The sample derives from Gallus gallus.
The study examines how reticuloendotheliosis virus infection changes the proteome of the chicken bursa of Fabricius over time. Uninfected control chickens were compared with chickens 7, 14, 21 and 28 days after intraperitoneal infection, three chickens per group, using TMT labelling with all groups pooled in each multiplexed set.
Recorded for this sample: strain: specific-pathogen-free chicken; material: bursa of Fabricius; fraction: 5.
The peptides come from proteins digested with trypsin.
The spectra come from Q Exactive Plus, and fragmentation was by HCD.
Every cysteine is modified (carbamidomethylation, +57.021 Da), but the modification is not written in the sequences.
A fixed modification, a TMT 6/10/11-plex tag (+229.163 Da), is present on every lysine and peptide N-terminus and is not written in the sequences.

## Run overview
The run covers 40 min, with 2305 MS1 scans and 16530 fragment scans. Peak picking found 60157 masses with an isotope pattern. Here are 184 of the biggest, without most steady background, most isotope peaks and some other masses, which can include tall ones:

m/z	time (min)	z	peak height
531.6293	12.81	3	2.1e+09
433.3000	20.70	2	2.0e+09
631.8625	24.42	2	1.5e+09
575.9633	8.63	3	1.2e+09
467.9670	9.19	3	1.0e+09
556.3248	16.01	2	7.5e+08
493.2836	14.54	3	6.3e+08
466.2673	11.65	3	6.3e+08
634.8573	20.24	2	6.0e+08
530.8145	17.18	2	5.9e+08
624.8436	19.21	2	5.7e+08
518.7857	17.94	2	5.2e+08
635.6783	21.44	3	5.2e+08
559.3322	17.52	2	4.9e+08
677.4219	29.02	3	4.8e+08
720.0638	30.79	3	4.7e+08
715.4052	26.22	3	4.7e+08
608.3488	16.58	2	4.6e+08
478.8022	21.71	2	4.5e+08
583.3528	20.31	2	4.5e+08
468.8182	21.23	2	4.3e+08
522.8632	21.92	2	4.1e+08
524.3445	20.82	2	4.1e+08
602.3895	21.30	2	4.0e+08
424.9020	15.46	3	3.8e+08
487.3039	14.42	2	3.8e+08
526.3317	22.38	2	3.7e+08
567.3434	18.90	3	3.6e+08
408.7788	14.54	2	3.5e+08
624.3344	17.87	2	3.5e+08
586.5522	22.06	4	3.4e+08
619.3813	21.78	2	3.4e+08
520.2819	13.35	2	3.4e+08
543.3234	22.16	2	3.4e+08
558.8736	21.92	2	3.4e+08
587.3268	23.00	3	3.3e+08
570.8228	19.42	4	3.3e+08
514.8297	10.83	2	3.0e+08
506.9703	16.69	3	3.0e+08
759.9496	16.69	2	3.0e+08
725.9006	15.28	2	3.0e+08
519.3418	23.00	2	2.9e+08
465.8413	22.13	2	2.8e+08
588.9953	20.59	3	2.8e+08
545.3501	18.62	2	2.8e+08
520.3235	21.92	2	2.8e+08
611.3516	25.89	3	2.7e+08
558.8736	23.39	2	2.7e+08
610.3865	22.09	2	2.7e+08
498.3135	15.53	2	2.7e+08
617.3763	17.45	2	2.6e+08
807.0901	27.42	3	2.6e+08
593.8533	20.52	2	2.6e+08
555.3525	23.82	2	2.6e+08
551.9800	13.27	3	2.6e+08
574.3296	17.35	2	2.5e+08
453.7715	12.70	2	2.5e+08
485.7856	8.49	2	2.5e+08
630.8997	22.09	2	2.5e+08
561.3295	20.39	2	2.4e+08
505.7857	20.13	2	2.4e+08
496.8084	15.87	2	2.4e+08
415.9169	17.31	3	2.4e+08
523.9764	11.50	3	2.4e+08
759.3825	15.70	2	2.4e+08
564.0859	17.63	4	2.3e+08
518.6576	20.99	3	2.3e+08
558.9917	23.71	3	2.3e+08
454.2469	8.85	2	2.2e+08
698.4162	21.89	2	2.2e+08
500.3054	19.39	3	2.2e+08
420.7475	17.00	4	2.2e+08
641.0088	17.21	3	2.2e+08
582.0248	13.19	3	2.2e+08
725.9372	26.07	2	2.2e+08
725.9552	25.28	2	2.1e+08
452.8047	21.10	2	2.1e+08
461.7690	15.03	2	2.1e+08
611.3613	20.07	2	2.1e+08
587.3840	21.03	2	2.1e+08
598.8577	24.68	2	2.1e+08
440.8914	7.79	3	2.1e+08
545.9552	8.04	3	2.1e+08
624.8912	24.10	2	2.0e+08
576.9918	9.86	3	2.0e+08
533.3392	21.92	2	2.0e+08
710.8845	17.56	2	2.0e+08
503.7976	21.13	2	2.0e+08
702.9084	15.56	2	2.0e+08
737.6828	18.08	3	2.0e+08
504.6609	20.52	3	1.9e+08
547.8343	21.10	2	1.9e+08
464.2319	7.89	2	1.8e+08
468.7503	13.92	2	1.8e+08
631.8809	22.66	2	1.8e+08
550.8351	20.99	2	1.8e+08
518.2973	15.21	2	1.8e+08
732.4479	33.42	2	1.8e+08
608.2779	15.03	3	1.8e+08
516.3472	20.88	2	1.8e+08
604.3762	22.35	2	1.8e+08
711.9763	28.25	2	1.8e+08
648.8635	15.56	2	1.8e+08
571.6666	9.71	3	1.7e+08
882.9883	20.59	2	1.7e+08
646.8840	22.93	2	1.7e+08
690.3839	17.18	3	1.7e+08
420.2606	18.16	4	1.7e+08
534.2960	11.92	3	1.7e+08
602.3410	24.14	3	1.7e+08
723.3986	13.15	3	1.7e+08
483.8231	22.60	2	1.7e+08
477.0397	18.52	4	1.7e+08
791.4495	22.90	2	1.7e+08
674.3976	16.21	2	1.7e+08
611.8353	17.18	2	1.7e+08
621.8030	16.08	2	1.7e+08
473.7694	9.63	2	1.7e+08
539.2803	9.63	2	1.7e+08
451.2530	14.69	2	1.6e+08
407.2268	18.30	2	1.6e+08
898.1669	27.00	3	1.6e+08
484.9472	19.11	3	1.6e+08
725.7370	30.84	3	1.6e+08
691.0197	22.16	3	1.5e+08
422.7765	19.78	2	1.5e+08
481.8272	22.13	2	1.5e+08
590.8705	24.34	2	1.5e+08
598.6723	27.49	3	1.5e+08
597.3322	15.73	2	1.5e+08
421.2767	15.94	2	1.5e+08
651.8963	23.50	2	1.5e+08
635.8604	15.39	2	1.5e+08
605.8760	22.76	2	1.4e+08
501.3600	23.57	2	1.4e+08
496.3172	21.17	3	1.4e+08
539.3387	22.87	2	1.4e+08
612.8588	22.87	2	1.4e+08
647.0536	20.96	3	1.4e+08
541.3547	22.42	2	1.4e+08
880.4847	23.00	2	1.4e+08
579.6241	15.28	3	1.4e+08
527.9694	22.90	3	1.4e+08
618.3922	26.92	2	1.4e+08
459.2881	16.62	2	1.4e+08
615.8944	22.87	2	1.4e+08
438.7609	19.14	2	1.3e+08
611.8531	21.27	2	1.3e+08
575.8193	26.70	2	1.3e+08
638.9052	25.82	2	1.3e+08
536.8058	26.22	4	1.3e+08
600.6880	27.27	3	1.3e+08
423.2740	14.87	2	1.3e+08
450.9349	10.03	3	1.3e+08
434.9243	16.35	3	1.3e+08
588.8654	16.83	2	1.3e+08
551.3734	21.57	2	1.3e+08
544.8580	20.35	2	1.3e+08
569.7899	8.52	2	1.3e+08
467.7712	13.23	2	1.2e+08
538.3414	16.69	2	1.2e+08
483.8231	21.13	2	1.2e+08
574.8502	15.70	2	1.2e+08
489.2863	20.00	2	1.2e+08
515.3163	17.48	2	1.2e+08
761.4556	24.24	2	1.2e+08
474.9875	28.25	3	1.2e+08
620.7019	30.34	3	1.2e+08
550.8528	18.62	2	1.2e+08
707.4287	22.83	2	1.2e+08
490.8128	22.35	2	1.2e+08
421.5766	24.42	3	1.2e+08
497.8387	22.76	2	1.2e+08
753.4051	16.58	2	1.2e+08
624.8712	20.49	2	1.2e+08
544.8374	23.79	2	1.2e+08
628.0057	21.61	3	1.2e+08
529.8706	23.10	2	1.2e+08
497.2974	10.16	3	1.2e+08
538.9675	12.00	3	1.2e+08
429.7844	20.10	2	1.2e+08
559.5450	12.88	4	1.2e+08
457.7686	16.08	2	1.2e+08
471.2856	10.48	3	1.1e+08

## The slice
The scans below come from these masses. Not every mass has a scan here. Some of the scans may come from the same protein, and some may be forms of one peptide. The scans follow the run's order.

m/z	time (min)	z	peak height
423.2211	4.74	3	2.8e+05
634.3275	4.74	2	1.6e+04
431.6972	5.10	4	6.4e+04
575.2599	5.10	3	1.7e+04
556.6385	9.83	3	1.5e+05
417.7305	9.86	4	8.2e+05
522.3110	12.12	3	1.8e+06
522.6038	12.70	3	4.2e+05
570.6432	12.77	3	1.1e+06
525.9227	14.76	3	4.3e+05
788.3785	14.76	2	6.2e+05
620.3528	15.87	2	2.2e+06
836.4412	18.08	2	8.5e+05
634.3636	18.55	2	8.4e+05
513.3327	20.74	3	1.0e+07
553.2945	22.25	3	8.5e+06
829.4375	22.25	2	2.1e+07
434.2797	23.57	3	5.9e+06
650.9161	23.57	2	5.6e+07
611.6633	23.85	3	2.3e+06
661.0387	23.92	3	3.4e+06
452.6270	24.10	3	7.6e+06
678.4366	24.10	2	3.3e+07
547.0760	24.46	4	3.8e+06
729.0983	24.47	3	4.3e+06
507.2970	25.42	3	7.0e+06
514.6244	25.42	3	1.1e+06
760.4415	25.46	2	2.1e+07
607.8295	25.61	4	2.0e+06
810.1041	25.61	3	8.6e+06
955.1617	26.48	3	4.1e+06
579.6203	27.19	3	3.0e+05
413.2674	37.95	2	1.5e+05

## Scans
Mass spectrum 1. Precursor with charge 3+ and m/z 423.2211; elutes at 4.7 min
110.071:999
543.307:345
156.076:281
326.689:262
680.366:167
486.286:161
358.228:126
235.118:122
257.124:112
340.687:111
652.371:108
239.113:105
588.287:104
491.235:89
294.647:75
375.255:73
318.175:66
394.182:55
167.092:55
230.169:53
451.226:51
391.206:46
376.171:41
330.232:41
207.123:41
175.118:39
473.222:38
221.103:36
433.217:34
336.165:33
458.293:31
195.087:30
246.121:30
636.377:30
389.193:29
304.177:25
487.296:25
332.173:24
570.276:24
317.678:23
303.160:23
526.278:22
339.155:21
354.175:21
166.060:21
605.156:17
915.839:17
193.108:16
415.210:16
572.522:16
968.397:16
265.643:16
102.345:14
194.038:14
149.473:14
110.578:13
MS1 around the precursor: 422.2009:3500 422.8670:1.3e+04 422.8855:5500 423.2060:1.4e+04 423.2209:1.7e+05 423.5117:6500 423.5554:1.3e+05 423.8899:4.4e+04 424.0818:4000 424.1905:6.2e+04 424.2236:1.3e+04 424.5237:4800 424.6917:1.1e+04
Matched peaks:
- y1+ +H, 156.08
- y2+ +T, 257.12
- y3+ +H, 394.18
- y4+ +P, 491.24
- y4++, 246.12
- y5+ +P, 588.29
- y5++, 294.65
- b1+ +Q, 358.23
- b2+ +Q, 486.29
- b3+ +G, 543.31
- b4+ +H, 680.37
- b4++, 340.69
- y2-H2O+, 239.11
- y3-H2O+, 376.17
- y4-H2O+, 473.22
- y5-H2O+, 570.28
- y6-H2O++, 354.18
- b3-NH3+, 526.28
- b4-NH3++, 332.17
- a1+, 330.23
- a2+, 458.29
- a4+, 652.37
- internal GH-CO, 167.09
- internal GH, 195.09
- internal HP-CO, 207.12
- internal HP, 235.12
- internal PHT, 336.17
- internal GHPP, 389.19
- internal PPHT, 433.22
- Imm-H, 110.07
- intact tag, 230.17
Best match: QQGHPPHTH (confident, 99%)

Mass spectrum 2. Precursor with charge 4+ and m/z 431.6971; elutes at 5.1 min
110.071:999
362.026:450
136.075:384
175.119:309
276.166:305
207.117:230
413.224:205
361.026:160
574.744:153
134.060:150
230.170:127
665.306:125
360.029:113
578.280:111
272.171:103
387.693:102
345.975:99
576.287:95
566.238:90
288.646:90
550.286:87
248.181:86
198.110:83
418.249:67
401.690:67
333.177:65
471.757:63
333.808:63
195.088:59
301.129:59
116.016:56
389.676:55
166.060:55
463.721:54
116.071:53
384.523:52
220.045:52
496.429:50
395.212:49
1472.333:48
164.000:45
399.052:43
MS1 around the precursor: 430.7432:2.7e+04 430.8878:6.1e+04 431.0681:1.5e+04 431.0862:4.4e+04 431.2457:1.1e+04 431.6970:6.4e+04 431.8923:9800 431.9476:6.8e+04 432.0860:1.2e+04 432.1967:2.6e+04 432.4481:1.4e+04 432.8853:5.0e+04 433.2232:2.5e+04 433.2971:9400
Matched peaks:
- y1+ +R, 175.12
- y2+ +T, 276.17
- y3+ +H, 413.22
- y3++, 207.12
- y4+ +Y, 576.29
- y4++, 288.65
- y6++ +SD, 389.68
- b2+ +TS, 418.25
- b3+ +C, 578.28
- b4+ +S, 665.31
- b5++ +H, 401.69
- b9++, 574.74
- y3-H2O+, 395.21
- y3-H2O++, 198.11
- a3+, 550.29
- internal HG, 195.09
- internal YH, 301.13
- Imm-H, 110.07
- Imm-Y, 136.08
- intact tag, 230.17
Best match: TSCSHGSSDYHTR (confident, 99%)

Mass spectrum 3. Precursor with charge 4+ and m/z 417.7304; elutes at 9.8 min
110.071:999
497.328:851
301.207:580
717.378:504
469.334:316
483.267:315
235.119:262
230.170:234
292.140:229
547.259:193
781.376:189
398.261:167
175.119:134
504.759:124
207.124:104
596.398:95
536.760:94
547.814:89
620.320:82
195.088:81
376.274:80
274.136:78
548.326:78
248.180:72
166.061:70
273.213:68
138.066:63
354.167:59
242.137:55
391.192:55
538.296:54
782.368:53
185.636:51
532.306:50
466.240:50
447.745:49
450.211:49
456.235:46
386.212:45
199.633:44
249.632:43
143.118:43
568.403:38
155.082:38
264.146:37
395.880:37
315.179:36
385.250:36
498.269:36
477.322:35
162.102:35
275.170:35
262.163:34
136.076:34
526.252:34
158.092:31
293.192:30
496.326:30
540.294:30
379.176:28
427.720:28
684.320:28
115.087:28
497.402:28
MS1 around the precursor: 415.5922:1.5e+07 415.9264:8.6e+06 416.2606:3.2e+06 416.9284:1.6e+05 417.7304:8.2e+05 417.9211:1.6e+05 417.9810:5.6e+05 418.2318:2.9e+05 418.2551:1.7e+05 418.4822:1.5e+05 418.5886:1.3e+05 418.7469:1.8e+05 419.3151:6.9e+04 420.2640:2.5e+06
Matched peaks:
- y1+ +R, 175.12
- y3+ +GM(ox), 379.18
- y4+ +A, 450.21
- y5+ +P, 547.26
- y5++, 274.14
- y6+ +H, 684.32
- y7+ +P, 781.38
- y7++, 391.19
- y10++ +PGH, 536.76
- b1+ +A, 301.21
- b2+ +P, 398.26
- b3+ +V, 497.33
- b4+ +V, 596.40
- y1-NH3+, 158.09
- y3-CH4SO+, 315.18
- y4-CH4SO+, 386.21
- y5-CH4SO+, 483.27
- y5-CH4SO++, 242.14
- y7-CH4SO+, 717.38
- y10-CH4SO++, 504.76
- a1+, 273.21
- a3+, 469.33
- a4+, 568.40
- internal PG, 155.08
- internal GH, 195.09
- internal HP-CO, 207.12
- internal HP, 235.12
- internal PGH, 292.14
- internal PGHPH, 526.25
- Imm-H, 110.07
- intact tag, 230.17
Best match: APVVPGHPHPAGM(ox)R (confident, 99%)

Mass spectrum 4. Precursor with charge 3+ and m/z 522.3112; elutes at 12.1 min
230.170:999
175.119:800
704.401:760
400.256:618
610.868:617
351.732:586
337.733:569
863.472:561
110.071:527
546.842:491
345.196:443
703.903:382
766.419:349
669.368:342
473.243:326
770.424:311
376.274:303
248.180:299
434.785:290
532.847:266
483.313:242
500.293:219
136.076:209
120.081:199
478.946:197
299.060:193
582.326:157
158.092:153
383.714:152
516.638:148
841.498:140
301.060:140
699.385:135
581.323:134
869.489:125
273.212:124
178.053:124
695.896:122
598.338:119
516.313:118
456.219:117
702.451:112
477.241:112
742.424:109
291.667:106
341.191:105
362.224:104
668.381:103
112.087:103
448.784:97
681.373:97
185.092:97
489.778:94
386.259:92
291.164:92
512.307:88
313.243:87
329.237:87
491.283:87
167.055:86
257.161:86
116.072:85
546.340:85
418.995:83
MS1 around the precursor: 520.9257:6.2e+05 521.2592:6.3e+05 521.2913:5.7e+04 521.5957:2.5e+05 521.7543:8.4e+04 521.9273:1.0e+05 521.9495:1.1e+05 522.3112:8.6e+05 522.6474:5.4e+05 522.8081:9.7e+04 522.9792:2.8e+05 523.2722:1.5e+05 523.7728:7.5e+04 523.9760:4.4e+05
Matched peaks:
- y1+ +R, 175.12
- y4+ +PSN, 473.24
- y6+ +PV, 669.37
- y7+ +P, 766.42
- y7++, 383.71
- y8+ +P, 863.47
- y9++ +K, 610.87
- b1+ +D, 345.20
- b2+ +K, 702.45
- b2++, 351.73
- b3++ +P, 400.26
- b4++ +P, 448.78
- b6++ +PV, 546.84
- y1-NH3+, 158.09
- y4-NH3+, 456.22
- p-H2O+++, 516.31
- p-NH3+++, 516.64
- internal PS, 185.09
- Imm-R-NH3, 112.09
- intact tag, 230.17
Best match: DKPPPVPSNR (confident, 99%)

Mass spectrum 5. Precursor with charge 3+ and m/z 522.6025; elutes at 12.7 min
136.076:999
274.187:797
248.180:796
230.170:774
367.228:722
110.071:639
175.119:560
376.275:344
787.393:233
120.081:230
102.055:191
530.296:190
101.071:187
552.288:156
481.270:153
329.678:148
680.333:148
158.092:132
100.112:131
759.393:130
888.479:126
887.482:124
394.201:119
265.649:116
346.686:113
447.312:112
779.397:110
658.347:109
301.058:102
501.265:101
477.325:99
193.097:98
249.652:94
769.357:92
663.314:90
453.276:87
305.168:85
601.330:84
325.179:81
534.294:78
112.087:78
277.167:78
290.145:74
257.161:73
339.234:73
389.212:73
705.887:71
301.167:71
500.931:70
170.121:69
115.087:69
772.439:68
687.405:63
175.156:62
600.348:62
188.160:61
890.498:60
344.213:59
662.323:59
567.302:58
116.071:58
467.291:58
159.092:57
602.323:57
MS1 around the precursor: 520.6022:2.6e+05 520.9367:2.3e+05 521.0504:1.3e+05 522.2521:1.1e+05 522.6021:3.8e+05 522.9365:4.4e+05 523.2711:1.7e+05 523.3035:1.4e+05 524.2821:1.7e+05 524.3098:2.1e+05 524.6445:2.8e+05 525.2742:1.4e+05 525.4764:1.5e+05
Matched peaks:
- y1+ +R, 175.12
- y2+ +V, 274.19
- y3+ +D, 389.21
- y4+ +Y, 552.29
- y5+ +Q, 680.33
- y6+ +V, 779.40
- b1+ +H, 367.23
- b2+ +Y, 530.30
- b2++, 265.65
- b3+ +A, 601.33
- b3++, 301.17
- b4+ +G, 658.35
- b4++, 329.68
- b5+ +E, 787.39
- b5++, 394.20
- y1-NH3+, 158.09
- y2-NH3+, 257.16
- y5-H2O+, 662.32
- y5-NH3+, 663.31
- a1+, 339.23
- a5+, 759.39
- Imm-Q, 101.07
- Imm-E, 102.06
- Imm-H, 110.07
- Imm-R-NH3, 112.09
- Imm-Y, 136.08
- intact tag, 230.17
Best match: HYAGEVQYDVR (confident, 99%)

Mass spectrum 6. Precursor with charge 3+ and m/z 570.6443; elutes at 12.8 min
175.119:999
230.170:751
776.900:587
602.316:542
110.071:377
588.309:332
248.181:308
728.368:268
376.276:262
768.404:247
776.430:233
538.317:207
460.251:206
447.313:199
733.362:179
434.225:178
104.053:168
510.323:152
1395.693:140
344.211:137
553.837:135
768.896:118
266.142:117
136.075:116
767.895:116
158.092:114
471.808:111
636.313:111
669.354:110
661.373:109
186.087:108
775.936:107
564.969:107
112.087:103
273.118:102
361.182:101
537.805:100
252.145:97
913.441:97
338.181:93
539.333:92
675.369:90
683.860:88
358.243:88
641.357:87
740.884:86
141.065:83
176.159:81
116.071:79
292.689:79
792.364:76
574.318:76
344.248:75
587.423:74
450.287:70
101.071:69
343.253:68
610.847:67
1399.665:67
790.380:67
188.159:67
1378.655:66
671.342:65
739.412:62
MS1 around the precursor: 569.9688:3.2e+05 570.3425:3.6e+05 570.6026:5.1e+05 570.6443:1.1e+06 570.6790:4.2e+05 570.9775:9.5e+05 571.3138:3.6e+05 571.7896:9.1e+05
Matched peaks:
- y1+ +R, 175.12
- y3+ +AD, 361.18
- y7++, 537.81
- y8++ +E, 602.32
- y9++ +Y, 683.86
- b1+ +N, 344.21
- b3+ +YE, 636.31
- b5++ +IK, 553.84
- b6++ +N, 610.85
- b7++ +E, 675.37
- b9++ +AD, 768.40
- y1-NH3+, 158.09
- y2-NH3+, 273.12
- p-NH3+++, 564.97
- Imm-R-NH3, 112.09
- Imm-Y, 136.08
- intact tag, 230.17
Best match: NYEIKNEADR (confident, 99%)

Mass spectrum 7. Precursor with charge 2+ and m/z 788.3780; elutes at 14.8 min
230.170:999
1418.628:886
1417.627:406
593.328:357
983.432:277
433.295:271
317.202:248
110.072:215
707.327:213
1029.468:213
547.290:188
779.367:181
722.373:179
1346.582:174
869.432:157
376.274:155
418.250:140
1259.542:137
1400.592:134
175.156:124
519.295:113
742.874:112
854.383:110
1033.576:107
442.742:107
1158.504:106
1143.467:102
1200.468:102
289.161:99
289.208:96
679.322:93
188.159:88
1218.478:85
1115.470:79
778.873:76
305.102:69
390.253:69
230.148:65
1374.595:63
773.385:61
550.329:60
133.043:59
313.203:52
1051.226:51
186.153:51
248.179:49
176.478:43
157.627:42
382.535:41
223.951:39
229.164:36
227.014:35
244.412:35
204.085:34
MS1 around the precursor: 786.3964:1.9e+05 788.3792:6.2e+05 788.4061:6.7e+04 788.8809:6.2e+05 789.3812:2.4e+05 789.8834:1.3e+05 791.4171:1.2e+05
Matched peaks:
- y1+ +K, 376.27
- y2+ +G, 433.30
- y3+ +C, 593.33
- y4+ +E, 722.37
- y5+ +F, 869.43
- y6+ +C, 1029.47
- y7+ +E, 1158.50
- y8+ +T, 1259.54
- b1+ +S, 317.20
- b2+ +T, 418.25
- b3+ +E, 547.29
- b4+ +C, 707.33
- b5+ +F, 854.38
- b6+ +E, 983.43
- b7+ +C, 1143.47
- b8+ +G, 1200.47
- a1+, 289.21
- a2+, 390.25
- a3+, 519.30
- a4+, 679.32
- a7+, 1115.47
- p-H2O++, 779.37
- Imm-C(cam), 133.04
- intact tag, 230.17
Best match: STECFECGK (confident, 99%)

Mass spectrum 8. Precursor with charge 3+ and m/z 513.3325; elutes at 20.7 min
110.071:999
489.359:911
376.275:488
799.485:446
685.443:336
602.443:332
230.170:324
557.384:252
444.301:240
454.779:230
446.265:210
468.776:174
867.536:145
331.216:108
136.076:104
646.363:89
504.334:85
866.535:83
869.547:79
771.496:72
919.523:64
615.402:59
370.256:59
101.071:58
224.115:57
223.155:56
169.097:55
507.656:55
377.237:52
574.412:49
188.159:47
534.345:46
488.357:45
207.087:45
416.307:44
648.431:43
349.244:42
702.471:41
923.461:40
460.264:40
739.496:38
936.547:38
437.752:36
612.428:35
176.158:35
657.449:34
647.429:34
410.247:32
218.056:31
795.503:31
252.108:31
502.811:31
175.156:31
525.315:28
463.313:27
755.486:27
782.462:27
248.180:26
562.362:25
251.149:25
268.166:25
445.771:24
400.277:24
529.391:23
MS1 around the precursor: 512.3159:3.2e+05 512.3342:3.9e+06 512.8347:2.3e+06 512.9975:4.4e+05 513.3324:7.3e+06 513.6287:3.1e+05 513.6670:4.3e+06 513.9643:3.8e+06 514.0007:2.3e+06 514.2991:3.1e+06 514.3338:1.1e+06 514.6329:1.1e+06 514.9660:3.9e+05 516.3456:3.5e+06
Matched peaks:
- y1+ +K, 376.28
- y2+ +I, 489.36
- y3+ +I, 602.44
- y4+ +H, 739.50
- y4++, 370.26
- b1+ +T, 331.22
- b2+ +I, 444.30
- b3+ +L, 557.38
- b4+ +Q, 685.44
- b5+ +N, 799.49
- b6+ +H, 936.55
- b6++, 468.78
- b7++ +I, 525.32
- b5-NH3+, 782.46
- b6-NH3+, 919.52
- b6-NH3++, 460.26
- a2+, 416.31
- a3+, 529.39
- a4+, 657.45
- a5+, 771.50
- p-NH3+++, 507.66
- internal HI-CO, 223.16
- internal NH-CO, 224.12
- internal HI, 251.15
- internal NH, 252.11
- Imm-Q, 101.07
- Imm-H, 110.07
- intact tag, 230.17
Best match: TILQNHIIK (confident, 99%)

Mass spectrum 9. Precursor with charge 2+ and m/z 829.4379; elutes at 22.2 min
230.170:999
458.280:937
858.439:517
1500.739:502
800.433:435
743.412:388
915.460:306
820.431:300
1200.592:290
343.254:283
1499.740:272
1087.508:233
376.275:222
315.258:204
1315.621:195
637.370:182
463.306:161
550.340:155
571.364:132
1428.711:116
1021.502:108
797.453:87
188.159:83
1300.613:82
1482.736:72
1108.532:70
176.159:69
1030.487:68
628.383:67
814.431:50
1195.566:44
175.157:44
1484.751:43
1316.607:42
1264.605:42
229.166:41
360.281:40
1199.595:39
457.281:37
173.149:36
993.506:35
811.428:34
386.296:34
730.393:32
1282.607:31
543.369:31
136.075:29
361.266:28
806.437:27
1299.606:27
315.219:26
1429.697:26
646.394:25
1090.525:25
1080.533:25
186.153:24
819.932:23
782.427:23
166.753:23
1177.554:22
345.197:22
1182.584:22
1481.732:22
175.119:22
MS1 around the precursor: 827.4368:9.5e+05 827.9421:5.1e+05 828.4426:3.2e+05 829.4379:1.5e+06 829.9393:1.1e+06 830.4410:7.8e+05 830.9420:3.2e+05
Matched peaks:
- y1+ +K, 376.28
- y2+ +S, 463.31
- y3+ +S, 550.34
- y4+ +S, 637.37
- y5+ +Y, 800.43
- y6+ +D, 915.46
- y7+ +D, 1030.49
- y8+ +G, 1087.51
- y9+ +L, 1200.59
- y10+ +D, 1315.62
- b1+ +L, 343.25
- b2+ +D, 458.28
- b3+ +L, 571.36
- b4+ +G, 628.38
- b5+ +D, 743.41
- b6+ +D, 858.44
- b7+ +Y, 1021.50
- b8+ +S, 1108.53
- b9+ +S, 1195.57
- b10+ +S, 1282.61
- y5-H2O+, 782.43
- y9-H2O+, 1182.58
- b8-H2O+, 1090.53
- b9-H2O+, 1177.55
- a1+, 315.26
- a3+, 543.37
- a7+, 993.51
- a8+, 1080.53
- p-H2O++, 820.43
- Imm-Y, 136.08
- intact tag, 230.17
Best match: LDLGDDYSSSK (confident, 99%)

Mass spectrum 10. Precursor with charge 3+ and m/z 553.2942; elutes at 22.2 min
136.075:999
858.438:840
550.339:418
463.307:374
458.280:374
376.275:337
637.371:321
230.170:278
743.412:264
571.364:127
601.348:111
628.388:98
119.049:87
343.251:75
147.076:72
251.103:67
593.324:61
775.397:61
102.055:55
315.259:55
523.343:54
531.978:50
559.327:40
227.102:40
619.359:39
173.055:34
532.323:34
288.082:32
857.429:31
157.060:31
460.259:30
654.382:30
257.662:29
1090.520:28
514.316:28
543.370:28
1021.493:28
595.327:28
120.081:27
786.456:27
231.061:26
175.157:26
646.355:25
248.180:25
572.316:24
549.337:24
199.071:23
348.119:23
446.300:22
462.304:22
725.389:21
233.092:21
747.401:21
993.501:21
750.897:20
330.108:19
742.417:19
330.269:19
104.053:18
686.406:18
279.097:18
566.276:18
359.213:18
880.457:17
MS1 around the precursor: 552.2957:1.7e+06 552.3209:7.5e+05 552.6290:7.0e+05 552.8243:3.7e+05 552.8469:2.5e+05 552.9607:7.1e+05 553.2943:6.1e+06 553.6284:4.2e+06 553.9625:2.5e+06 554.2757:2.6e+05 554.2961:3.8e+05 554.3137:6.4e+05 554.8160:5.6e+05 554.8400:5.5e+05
Same neutral mass as scan 9, at another charge and at about the same time. Recurring here: scan 9's b4+, b5+, b6+, b7+, y1+, y2+, y3+ and y4+.
Matched peaks:
- y1+ +K, 376.28
- y2+ +S, 463.31
- y3+ +S, 550.34
- y4+ +S, 637.37
- b1+ +L, 343.25
- b2+ +D, 458.28
- b3+ +L, 571.36
- b4+ +G, 628.39
- b5+ +D, 743.41
- b6+ +D, 858.44
- b7+ +Y, 1021.49
- y3-H2O+, 532.32
- y4-H2O+, 619.36
- b8-H2O+, 1090.52
- a1+, 315.26
- a3+, 543.37
- a7+, 993.50
- internal GD, 173.06
- internal DD, 231.06
- internal YS-H2O, 233.09
- internal YS, 251.10
- internal DY, 279.10
- internal GDD, 288.08
- Imm-Y, 136.08
- intact tag, 230.17
Best match: LDLGDDYSSSK (confident, 99%)

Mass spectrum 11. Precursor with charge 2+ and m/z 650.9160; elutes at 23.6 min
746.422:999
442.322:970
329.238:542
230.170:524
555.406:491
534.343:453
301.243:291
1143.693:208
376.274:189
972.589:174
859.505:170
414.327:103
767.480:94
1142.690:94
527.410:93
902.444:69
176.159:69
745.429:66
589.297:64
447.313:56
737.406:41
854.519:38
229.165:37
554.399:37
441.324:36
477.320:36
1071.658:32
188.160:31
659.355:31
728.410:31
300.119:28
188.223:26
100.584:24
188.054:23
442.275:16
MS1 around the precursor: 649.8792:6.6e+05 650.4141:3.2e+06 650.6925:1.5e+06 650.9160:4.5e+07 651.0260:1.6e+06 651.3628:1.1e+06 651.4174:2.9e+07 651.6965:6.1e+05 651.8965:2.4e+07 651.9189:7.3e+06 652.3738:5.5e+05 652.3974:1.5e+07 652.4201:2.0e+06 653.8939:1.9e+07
Matched peaks:
- y1+ +K, 376.27
- y2+ +A, 447.31
- y3+ +S, 534.34
- y5+ +PD, 746.42
- y6+ +I, 859.51
- y7+ +L, 972.59
- b1+ +V, 329.24
- b2+ +L, 442.32
- b3+ +I, 555.41
- b5+ +PD, 767.48
- b6+ +S, 854.52
- y5-H2O+, 728.41
- a1+, 301.24
- a2+, 414.33
- a3+, 527.41
- internal PDS, 300.12
- intact tag, 230.17
Best match: VLIPDSAK (confident, 99%)

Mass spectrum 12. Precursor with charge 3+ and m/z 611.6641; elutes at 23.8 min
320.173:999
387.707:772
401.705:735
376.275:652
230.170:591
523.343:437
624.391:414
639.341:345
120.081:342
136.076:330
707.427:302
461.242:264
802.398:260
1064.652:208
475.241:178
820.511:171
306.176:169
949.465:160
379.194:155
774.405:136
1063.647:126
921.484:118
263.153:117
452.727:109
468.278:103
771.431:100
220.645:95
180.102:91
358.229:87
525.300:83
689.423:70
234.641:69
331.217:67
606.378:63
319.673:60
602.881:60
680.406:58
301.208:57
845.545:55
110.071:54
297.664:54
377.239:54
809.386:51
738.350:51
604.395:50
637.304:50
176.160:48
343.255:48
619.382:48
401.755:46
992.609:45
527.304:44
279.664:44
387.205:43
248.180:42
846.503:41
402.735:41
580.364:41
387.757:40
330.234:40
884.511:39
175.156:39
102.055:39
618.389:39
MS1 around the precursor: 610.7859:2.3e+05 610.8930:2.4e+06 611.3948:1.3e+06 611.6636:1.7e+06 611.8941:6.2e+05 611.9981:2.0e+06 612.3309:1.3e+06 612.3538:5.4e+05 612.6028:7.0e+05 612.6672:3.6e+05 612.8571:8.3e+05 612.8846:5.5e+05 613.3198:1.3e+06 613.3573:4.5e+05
Matched peaks:
- y1+ +K, 376.28
- y2+ +F, 523.34
- y3+ +T, 624.39
- y4+ +M(ox), 771.43
- y5+ +L, 884.51
- b1+ +T, 331.22
- b2+ +H, 468.28
- b2++, 234.64
- b3+ +G, 525.30
- b3++, 263.15
- b4+ +N, 639.34
- b4++, 320.17
- b5+ +Y, 802.40
- b5++, 401.71
- b6+ +F, 949.47
- b6++, 475.24
- y3-H2O+, 606.38
- y4-CH4SO+, 707.43
- y5-CH4SO+, 820.51
- a5+, 774.41
- Imm-H, 110.07
- Imm-F, 120.08
- Imm-Y, 136.08
- intact tag, 230.17
Best match: THGNYFLM(ox)TFK (confident, 99%)

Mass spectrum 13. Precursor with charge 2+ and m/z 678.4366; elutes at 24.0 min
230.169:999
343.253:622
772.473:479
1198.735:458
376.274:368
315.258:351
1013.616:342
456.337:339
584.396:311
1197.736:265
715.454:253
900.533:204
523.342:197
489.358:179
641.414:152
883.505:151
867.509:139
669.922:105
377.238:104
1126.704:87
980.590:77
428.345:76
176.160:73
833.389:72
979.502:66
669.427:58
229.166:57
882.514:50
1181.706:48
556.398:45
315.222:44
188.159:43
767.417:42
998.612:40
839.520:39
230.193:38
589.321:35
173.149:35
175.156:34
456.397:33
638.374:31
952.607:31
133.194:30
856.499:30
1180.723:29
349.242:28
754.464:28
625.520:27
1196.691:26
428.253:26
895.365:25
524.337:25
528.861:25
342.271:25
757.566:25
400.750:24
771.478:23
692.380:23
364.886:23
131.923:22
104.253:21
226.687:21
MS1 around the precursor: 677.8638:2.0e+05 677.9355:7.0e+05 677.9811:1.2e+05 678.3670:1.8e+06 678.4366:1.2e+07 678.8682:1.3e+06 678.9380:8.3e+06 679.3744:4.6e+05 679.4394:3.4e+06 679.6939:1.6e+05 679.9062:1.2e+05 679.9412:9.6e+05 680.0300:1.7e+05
Matched peaks:
- y1+ +K, 376.27
- y2+ +I, 489.36
- y4+ +PE, 715.45
- y5+ +G, 772.47
- y6+ +Q, 900.53
- y7+ +I, 1013.62
- b1+ +I, 343.25
- b2+ +I, 456.34
- b3+ +Q, 584.40
- b4+ +G, 641.41
- b6+ +PE, 867.51
- b7+ +I, 980.59
- y5-H2O+, 754.46
- y6-H2O+, 882.51
- y6-NH3+, 883.51
- a1+, 315.26
- a2+, 428.35
- a3+, 556.40
- a6+, 839.52
- a7+, 952.61
- p-H2O++, 669.43
- p-NH3++, 669.92
- intact tag, 230.17
Best match: IIQGPEIK (confident, 99%)

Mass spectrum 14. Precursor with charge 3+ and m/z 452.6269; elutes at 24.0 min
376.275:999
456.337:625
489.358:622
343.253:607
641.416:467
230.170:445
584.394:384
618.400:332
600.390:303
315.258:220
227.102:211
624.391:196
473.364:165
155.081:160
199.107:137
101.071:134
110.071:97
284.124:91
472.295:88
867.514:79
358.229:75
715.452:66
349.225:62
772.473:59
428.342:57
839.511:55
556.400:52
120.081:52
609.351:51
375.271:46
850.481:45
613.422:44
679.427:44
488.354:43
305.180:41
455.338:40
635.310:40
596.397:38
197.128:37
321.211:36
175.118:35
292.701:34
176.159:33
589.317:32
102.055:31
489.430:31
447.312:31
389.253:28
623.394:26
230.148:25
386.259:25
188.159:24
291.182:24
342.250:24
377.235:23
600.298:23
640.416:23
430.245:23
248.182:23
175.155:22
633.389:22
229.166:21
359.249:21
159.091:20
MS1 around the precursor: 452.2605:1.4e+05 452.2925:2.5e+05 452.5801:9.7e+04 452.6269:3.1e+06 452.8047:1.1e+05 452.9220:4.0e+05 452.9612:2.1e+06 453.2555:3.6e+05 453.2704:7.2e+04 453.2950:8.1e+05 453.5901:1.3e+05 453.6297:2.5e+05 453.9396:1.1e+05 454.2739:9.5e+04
The same neutral mass as scan 13, in a different charge state and at about the same time. Recurring here: that scan's b2+, b3+, b4+, b6+, y1+, y2+, y4+ and y5+.
Matched peaks:
- y1+ +K, 376.28
- y2+ +I, 489.36
- y3+ +E, 618.40
- y4+ +P, 715.45
- y4++, 358.23
- y5+ +G, 772.47
- b1+ +I, 343.25
- b2+ +I, 456.34
- b3+ +Q, 584.39
- b4+ +G, 641.42
- b6+ +PE, 867.51
- y1-NH3+, 359.25
- y3-H2O+, 600.39
- y4-H2O++, 349.23
- b4-NH3+, 624.39
- b6-NH3+, 850.48
- a1+, 315.26
- a2+, 428.34
- a3+, 556.40
- a4+, 613.42
- a6+, 839.51
- internal GP, 155.08
- internal PE-CO, 199.11
- internal PE, 227.10
- internal GPE, 284.12
- Imm-Q, 101.07
- Imm-E, 102.06
- intact tag, 230.17
Best match: IIQGPEIK (confident, 99%)

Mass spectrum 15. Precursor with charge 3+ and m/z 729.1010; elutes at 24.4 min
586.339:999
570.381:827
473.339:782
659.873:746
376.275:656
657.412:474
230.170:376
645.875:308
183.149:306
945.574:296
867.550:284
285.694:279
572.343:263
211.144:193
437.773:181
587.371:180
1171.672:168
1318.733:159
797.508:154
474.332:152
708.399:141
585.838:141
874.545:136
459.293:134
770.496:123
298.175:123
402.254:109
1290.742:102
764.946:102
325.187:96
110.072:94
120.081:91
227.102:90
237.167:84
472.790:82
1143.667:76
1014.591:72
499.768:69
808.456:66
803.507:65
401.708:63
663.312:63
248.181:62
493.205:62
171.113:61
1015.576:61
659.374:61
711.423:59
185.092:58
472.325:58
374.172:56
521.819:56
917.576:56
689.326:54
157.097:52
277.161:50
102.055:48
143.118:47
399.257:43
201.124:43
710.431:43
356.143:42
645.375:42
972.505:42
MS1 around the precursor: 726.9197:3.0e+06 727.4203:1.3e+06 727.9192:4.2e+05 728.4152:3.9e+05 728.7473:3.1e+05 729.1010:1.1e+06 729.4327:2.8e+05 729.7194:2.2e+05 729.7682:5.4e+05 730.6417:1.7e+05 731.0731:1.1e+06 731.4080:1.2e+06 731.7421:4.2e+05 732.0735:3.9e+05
Matched peaks:
- y1+ +K, 376.28
- y2++ +P, 237.17
- y3+ +P, 570.38
- y3++, 285.69
- y4+ +S, 657.41
- y5+ +L, 770.50
- y6+ +P, 867.55
- y8+ +EF, 1143.67
- b3+ +SKE, 803.51
- b3++, 402.25
- b4+ +A, 874.55
- b4++, 437.77
- b5+ +A, 945.57
- b6++ +P, 521.82
- b7+ +E, 1171.67
- b7++, 586.34
- b8+ +F, 1318.73
- b8++, 659.87
- b9++ +P, 708.40
- b10++ +L, 764.95
- b11++ +S, 808.46
- a5+, 917.58
- a8+, 1290.74
- internal SP-CO, 157.10
- internal PL-CO, 183.15
- internal SP, 185.09
- internal LS, 201.12
- internal PL, 211.14
- internal PE, 227.10
- internal PLS, 298.18
- internal PEF, 374.17
- Imm-E, 102.06
- Imm-F, 120.08
- intact tag, 230.17
Best match: SKEAAPEFPLSPPK (confident, 99%)

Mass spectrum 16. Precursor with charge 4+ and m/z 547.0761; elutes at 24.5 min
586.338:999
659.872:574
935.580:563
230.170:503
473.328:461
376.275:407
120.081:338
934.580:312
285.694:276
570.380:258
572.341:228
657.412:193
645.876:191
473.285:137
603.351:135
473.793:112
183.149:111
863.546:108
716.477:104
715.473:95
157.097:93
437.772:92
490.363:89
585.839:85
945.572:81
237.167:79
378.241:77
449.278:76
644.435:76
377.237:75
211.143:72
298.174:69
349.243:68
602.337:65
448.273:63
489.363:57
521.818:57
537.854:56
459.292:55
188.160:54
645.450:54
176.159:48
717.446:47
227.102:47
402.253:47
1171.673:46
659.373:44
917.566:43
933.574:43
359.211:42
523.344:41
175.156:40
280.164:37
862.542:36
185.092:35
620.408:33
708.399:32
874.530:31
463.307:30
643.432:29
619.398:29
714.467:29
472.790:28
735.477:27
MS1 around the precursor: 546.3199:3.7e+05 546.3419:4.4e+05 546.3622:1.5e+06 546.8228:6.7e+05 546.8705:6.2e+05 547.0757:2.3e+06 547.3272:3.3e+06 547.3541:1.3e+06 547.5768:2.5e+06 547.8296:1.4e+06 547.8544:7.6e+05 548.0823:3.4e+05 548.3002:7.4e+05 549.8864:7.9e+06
Same neutral mass as scan 15, at another charge and at about the same time. Shared peaks include scan 15's b7++, b8++, b9++, y1+, y2++, y3+, y3++ and y4+.
Matched peaks:
- y1+ +K, 376.28
- y2+ +P, 473.33
- y2++, 237.17
- y3+ +P, 570.38
- y3++, 285.69
- y4+ +S, 657.41
- b3++ +SKE, 402.25
- b4+ +A, 874.53
- b4++, 437.77
- b5+ +A, 945.57
- b6++ +P, 521.82
- b7+ +E, 1171.67
- b7++, 586.34
- b8++ +F, 659.87
- b9++ +P, 708.40
- y5-NH3++, 377.24
- internal SP-CO, 157.10
- internal PL-CO, 183.15
- internal SP, 185.09
- internal PL, 211.14
- internal PE, 227.10
- internal PLS-H2O, 280.16
- internal PLS, 298.17
- Imm-F, 120.08
- intact tag, 230.17
Best match: SKEAAPEFPLSPPK (confident, 99%)

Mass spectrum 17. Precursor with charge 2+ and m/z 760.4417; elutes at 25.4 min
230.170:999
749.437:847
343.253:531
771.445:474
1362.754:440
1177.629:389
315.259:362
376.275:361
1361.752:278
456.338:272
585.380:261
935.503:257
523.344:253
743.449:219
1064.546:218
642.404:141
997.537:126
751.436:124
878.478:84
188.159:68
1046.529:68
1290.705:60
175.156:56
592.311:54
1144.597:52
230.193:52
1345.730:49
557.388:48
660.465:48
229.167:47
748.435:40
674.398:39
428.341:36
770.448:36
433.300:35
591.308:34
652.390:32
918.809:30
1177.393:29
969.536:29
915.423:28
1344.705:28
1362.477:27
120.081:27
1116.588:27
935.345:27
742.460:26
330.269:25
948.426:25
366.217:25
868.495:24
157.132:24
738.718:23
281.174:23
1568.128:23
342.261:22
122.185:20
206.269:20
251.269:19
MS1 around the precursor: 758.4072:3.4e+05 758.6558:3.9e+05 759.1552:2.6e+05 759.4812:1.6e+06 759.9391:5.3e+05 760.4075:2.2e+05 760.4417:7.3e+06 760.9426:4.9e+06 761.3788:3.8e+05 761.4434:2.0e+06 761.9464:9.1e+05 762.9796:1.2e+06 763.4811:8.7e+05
Matched peaks:
- y1+ +K, 376.28
- y2+ +F, 523.34
- y3+ +E, 652.39
- y4+ +P, 749.44
- y5+ +E, 878.48
- y6+ +G, 935.50
- y7+ +E, 1064.55
- y8+ +I, 1177.63
- b1+ +I, 343.25
- b2+ +I, 456.34
- b3+ +E, 585.38
- b4+ +G, 642.40
- b5+ +E, 771.45
- b6+ +P, 868.50
- b7+ +E, 997.54
- b8+ +F, 1144.60
- y4-H2O++, 366.22
- y7-H2O+, 1046.53
- a1+, 315.26
- a2+, 428.34
- a3+, 557.39
- a5+, 743.45
- p-H2O++, 751.44
- Imm-F, 120.08
- intact tag, 230.17
Best match: IIEGEPEFK (confident, 99%)

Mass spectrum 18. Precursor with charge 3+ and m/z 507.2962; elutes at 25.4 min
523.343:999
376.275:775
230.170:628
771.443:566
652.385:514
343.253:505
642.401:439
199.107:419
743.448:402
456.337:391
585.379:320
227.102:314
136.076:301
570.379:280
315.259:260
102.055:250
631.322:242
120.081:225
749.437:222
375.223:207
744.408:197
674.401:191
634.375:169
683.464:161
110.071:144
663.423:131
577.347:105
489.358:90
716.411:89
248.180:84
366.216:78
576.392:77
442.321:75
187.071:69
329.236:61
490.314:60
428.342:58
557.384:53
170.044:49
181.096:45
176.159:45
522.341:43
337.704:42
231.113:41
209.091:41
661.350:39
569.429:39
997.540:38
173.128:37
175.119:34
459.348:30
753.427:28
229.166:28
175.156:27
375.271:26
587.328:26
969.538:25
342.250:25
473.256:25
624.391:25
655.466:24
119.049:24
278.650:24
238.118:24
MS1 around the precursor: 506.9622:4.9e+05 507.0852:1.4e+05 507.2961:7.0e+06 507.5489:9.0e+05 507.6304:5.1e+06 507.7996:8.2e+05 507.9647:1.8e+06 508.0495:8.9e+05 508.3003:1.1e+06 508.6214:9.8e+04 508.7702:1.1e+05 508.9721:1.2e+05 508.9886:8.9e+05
The same neutral mass as scan 17, at another charge and at about the same time. Shared peaks include scan 17's b3+, b4+, b5+, b7+, y1+, y2+, y3+ and y4+.
Matched peaks:
- y1+ +K, 376.28
- y2+ +F, 523.34
- y3+ +E, 652.39
- y4+ +P, 749.44
- y4++, 375.22
- b1+ +I, 343.25
- b2+ +I, 456.34
- b3+ +E, 585.38
- b4+ +G, 642.40
- b5+ +E, 771.44
- b7+ +PE, 997.54
- y3-H2O+, 634.38
- y4-H2O++, 366.22
- b4-H2O+, 624.39
- b5-H2O+, 753.43
- a1+, 315.26
- a2+, 428.34
- a3+, 557.38
- a5+, 743.45
- a7+, 969.54
- internal EG, 187.07
- internal EP-CO, 199.11
- internal EP-H2O, 209.09
- internal EP, 227.10
- Imm-E, 102.06
- Imm-F, 120.08
- intact tag, 230.17
Best match: IIEGEPEFK (confident, 99%)
Probably mixed in: VIQLYPSNK (3+), giving b2+ 442.32, y2+ 490.31, b3+ 570.38, y3+ 577.35, y4+ 674.40, b4+ 683.46

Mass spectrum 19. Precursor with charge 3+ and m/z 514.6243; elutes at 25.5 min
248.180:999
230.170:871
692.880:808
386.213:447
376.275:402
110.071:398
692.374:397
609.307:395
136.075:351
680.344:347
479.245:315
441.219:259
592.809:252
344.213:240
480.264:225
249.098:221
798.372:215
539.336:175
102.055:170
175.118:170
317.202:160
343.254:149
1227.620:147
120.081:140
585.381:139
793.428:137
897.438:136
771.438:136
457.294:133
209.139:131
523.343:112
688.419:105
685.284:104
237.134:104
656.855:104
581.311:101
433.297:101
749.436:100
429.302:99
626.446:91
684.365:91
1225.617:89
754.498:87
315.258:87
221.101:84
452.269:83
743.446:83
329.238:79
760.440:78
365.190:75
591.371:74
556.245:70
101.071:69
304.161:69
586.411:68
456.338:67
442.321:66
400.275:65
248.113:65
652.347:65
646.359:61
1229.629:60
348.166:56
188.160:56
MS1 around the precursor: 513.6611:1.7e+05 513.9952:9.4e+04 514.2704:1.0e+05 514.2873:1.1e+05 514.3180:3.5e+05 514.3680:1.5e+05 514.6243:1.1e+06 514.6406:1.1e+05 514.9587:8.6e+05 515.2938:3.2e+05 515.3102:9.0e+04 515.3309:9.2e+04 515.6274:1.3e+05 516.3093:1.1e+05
Compared with scan 17, the neutral mass is about 21.98 Da heavier. Recurring here: that scan's b1+, b2+, b3+, b5+, y1+ and y2+.
Matched peaks:
- y1+ +K, 376.28
- y2+ +F, 523.34
- y4++ +PE(na), 386.21
- y6++ +GE, 479.25
- b1+ +I, 343.25
- b2+ +I, 456.34
- b3+ +E, 585.38
- b5+ +GE, 771.44
- a1+, 315.26
- a5+, 743.45
- Imm-E, 102.06
- Imm-F, 120.08
- intact tag, 230.17
Best match: IIEGEPEFK with a sodium ion in place of a proton (+21.982 Da); the site is not settled (fairly confident, 90%)

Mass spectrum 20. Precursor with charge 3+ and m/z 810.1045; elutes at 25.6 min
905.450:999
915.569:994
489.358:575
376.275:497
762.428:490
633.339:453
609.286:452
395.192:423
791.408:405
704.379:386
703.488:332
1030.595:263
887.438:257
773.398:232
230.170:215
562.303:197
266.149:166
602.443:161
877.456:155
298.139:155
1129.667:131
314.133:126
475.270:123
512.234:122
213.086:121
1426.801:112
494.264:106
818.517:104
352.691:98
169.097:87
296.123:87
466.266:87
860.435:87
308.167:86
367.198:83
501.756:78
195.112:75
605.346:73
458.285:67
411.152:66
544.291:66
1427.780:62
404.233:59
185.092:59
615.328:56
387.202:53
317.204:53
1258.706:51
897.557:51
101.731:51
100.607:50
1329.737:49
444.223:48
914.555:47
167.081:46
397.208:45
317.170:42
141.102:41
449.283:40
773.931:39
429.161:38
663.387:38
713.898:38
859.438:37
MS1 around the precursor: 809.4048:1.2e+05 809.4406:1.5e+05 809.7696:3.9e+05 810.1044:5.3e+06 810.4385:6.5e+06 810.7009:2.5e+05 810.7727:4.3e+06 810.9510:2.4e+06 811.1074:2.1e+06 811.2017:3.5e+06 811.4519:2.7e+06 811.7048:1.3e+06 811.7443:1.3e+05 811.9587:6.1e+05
Matched peaks:
- y1+ +K, 376.28
- y2+ +L, 489.36
- y3+ +I, 602.44
- y4+ +T, 703.49
- y5+ +D, 818.52
- y6+ +P, 915.57
- y6++, 458.29
- y7+ +D, 1030.60
- y8+ +V, 1129.67
- y9+ +E, 1258.71
- y10+ +A, 1329.74
- y11+ +P, 1426.80
- y11++, 713.90
- y12++ +P, 762.43
- b1+ +S, 317.20
- b2+ +S, 404.23
- b3+ +A, 475.27
- b4+ +S, 562.30
- b5+ +A, 633.34
- b6+ +A, 704.38
- b7+ +S, 791.41
- b8+ +N, 905.45
- y6-H2O+, 897.56
- y6-H2O++, 449.28
- b4-H2O+, 544.29
- b5-H2O+, 615.33
- b7-H2O+, 773.40
- b8-H2O+, 887.44
- a5+, 605.35
- a8+, 877.46
- internal PA-CO, 141.10
- internal PA, 169.10
- internal DP-CO, 185.09
- internal PP, 195.11
- internal DP, 213.09
- internal PPA, 266.15
- internal PDT-H2O, 296.12
- internal PAE, 298.14
- internal PDT, 314.13
- internal PPAE, 395.19
- internal PAEV, 397.21
- internal DPDT, 429.16
- internal PAEVD, 512.23
- internal PPAEVD, 609.29
- intact tag, 230.17
Best match: SSASAASNPPAEVDPDTILK (confident, 99%)

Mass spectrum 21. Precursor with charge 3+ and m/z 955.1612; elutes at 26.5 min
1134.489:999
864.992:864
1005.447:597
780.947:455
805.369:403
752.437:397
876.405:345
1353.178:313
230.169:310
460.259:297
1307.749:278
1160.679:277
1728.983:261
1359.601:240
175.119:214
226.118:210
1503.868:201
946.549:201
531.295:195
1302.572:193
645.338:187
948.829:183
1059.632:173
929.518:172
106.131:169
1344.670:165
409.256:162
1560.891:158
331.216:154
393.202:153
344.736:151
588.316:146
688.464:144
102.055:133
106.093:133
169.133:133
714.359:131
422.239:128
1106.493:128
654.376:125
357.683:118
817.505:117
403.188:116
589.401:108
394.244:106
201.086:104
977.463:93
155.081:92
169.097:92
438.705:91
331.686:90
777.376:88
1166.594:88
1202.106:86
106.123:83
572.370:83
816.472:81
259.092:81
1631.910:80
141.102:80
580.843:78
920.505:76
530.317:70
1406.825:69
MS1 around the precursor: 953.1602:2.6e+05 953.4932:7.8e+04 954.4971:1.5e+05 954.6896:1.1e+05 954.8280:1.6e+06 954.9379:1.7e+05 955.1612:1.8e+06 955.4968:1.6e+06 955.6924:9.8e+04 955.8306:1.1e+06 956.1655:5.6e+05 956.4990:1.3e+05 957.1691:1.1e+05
Matched peaks:
- y1+ +R, 175.12
- y3+ +GK, 589.40
- y4+ +V, 688.46
- y4++, 344.74
- y5+ +E, 817.51
- y5++, 409.26
- y6+ +E, 946.55
- y7+ +L, 1059.63
- y7++, 530.32
- y8+ +T, 1160.68
- y8++, 580.84
- y9+ +F, 1307.75
- y9++, 654.38
- y10+ +V, 1406.83
- y11+ +P, 1503.87
- y11++, 752.44
- y12+ +G, 1560.89
- y12++, 780.95
- y13++ +A, 816.47
- y14+ +P, 1728.98
- y14++, 864.99
- y15++ +E, 929.52
- y20++, 1166.59
- y21++ +A, 1202.11
- b1+ +T, 331.22
- b2+ +E, 460.26
- b3+ +A, 531.30
- b4+ +G, 588.32
- b5+ +G, 645.34
- b6+ +C, 805.37
- b7+ +A, 876.41
- b8+ +E, 1005.45
- b9+ +E, 1134.49
- b11+ +PA, 1302.57
- b12+ +G, 1359.60
- b22++, 1344.67
- y3-NH3+, 572.37
- y15-H2O++, 920.51
- a6+, 777.38
- a9+, 1106.49
- p-H2O+++, 948.83
- internal PA-CO, 141.10
- internal GP, 155.08
- internal PA, 169.10
- internal EA, 201.09
- internal PAG, 226.12
- internal EE, 259.09
- internal PAGPV, 422.24
- Imm-E, 102.06
- intact tag, 230.17
Best match: TEAGGCAEEPAGPVFTLEEVGKR with an M+1 precursor (confident, 99%)

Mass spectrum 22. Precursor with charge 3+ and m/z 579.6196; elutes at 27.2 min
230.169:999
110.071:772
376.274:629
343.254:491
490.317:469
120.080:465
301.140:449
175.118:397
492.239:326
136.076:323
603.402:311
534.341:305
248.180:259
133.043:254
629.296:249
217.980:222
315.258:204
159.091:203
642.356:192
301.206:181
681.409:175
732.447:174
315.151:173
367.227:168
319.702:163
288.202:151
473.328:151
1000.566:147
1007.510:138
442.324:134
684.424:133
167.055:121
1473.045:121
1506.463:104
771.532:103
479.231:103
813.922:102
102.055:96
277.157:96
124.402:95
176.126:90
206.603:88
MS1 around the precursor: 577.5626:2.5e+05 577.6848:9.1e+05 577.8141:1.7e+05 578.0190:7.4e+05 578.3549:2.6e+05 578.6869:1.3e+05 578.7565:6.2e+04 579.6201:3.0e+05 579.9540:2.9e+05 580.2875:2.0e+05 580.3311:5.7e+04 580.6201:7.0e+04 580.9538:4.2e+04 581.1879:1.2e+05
Matched peaks:
- y1+ +R, 175.12
- y3+ +MW, 492.24
- y4+ +H, 629.30
- y4++, 315.15
- b1+ +L, 343.25
- b2+ +F, 490.32
- b3+ +L, 603.40
- b4+ +E, 732.45
- b6+ +CD, 1007.51
- a1+, 315.26
- Imm-E, 102.06
- Imm-H, 110.07
- Imm-F, 120.08
- Imm-C(cam), 133.04
- Imm-W, 159.09
- intact tag, 230.17
Best match: LFLECDTHMWR (confident, 99%)

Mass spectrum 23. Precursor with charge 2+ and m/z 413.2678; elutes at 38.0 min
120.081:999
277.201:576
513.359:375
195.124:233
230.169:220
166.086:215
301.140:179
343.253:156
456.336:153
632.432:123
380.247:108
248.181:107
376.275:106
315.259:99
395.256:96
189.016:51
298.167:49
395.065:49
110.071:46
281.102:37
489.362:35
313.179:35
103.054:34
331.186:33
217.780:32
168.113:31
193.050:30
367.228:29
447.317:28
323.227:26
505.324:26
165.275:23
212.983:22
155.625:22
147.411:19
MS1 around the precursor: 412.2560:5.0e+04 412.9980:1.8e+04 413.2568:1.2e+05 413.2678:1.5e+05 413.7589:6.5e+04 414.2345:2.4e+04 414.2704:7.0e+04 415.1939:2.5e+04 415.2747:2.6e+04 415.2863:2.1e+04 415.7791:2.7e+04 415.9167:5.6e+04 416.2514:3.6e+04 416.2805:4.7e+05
Matched peaks: no assignments
Best match: unknown

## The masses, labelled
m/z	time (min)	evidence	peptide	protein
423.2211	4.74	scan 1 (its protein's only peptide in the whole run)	QQGHPPHTH	DMA (rests on one peptide)
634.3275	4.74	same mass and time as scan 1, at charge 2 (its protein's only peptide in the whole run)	QQGHPPHTH	DMA (rests on one peptide)
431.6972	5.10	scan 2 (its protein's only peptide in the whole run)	TSCSHGSSDYHTR	RNF19A (rests on one peptide)
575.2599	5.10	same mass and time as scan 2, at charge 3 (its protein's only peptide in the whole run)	TSCSHGSSDYHTR	RNF19A (rests on one peptide)
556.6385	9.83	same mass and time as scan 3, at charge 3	APVVPGHPHPAGM(ox)R	POLDIP3
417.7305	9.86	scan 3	APVVPGHPHPAGM(ox)R	POLDIP3
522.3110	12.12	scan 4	DKPPPVPSNR	CBL
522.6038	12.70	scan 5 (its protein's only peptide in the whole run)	HYAGEVQYDVR	MYO10 (rests on one peptide)
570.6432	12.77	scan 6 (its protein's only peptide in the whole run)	NYEIKNEADR	ARPC3 (rests on one peptide)
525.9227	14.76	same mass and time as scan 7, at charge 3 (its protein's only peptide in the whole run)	STECFECGK	ZNF516 (rests on one peptide)
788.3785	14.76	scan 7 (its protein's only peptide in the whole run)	STECFECGK	ZNF516 (rests on one peptide)
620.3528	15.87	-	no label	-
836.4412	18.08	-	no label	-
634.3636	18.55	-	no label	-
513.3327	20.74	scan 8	TILQNHIIK	POSTN
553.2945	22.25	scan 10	LDLGDDYSSSK	ATP-dependent RNA helicase DHX15 (Q5F3A9)
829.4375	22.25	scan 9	LDLGDDYSSSK	ATP-dependent RNA helicase DHX15 (Q5F3A9)
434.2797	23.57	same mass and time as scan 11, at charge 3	VLIPDSAK	POSTN
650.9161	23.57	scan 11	VLIPDSAK	POSTN
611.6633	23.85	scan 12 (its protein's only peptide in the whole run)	THGNYFLM(ox)TFK	ATP5C1 (rests on one peptide)
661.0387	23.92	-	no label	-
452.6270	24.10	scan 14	IIQGPEIK	POSTN
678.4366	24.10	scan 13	IIQGPEIK	POSTN
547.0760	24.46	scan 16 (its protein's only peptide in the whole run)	SKEAAPEFPLSPPK	STMN1 (rests on one peptide)
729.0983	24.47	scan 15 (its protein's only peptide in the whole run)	SKEAAPEFPLSPPK	STMN1 (rests on one peptide)
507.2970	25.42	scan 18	IIEGEPEFK	POSTN
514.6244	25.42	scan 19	IIEGEPEFK + a sodium ion in place of a proton (+21.982 Da) (site open)	POSTN
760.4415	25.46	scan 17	IIEGEPEFK	POSTN
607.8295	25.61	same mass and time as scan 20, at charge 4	SSASAASNPPAEVDPDTILK	POLDIP3
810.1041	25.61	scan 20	SSASAASNPPAEVDPDTILK	POLDIP3
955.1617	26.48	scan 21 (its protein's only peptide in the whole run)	TEAGGCAEEPAGPVFTLEEVGKR with an M+1 precursor	CYB5B (rests on one peptide)
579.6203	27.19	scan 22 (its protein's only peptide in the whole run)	LFLECDTHMWR	XYLT1 (rests on one peptide)
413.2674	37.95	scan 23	no label	-

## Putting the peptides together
- Scans 3 and 20: 2 peptides of DNA polymerase delta interacting protein 3 (POLDIP3, Q5F4B6). These scans cover residues 152-165 and 378-397 of its 418 residues.
- Scans 8, 11, 13, 14, 17, 18 and 19: 4 peptides of Periostin (POSTN, A0A3Q2U321). These scans cover residues 365-372, 428-436, 696-704 and 746-753 of its 857 residues.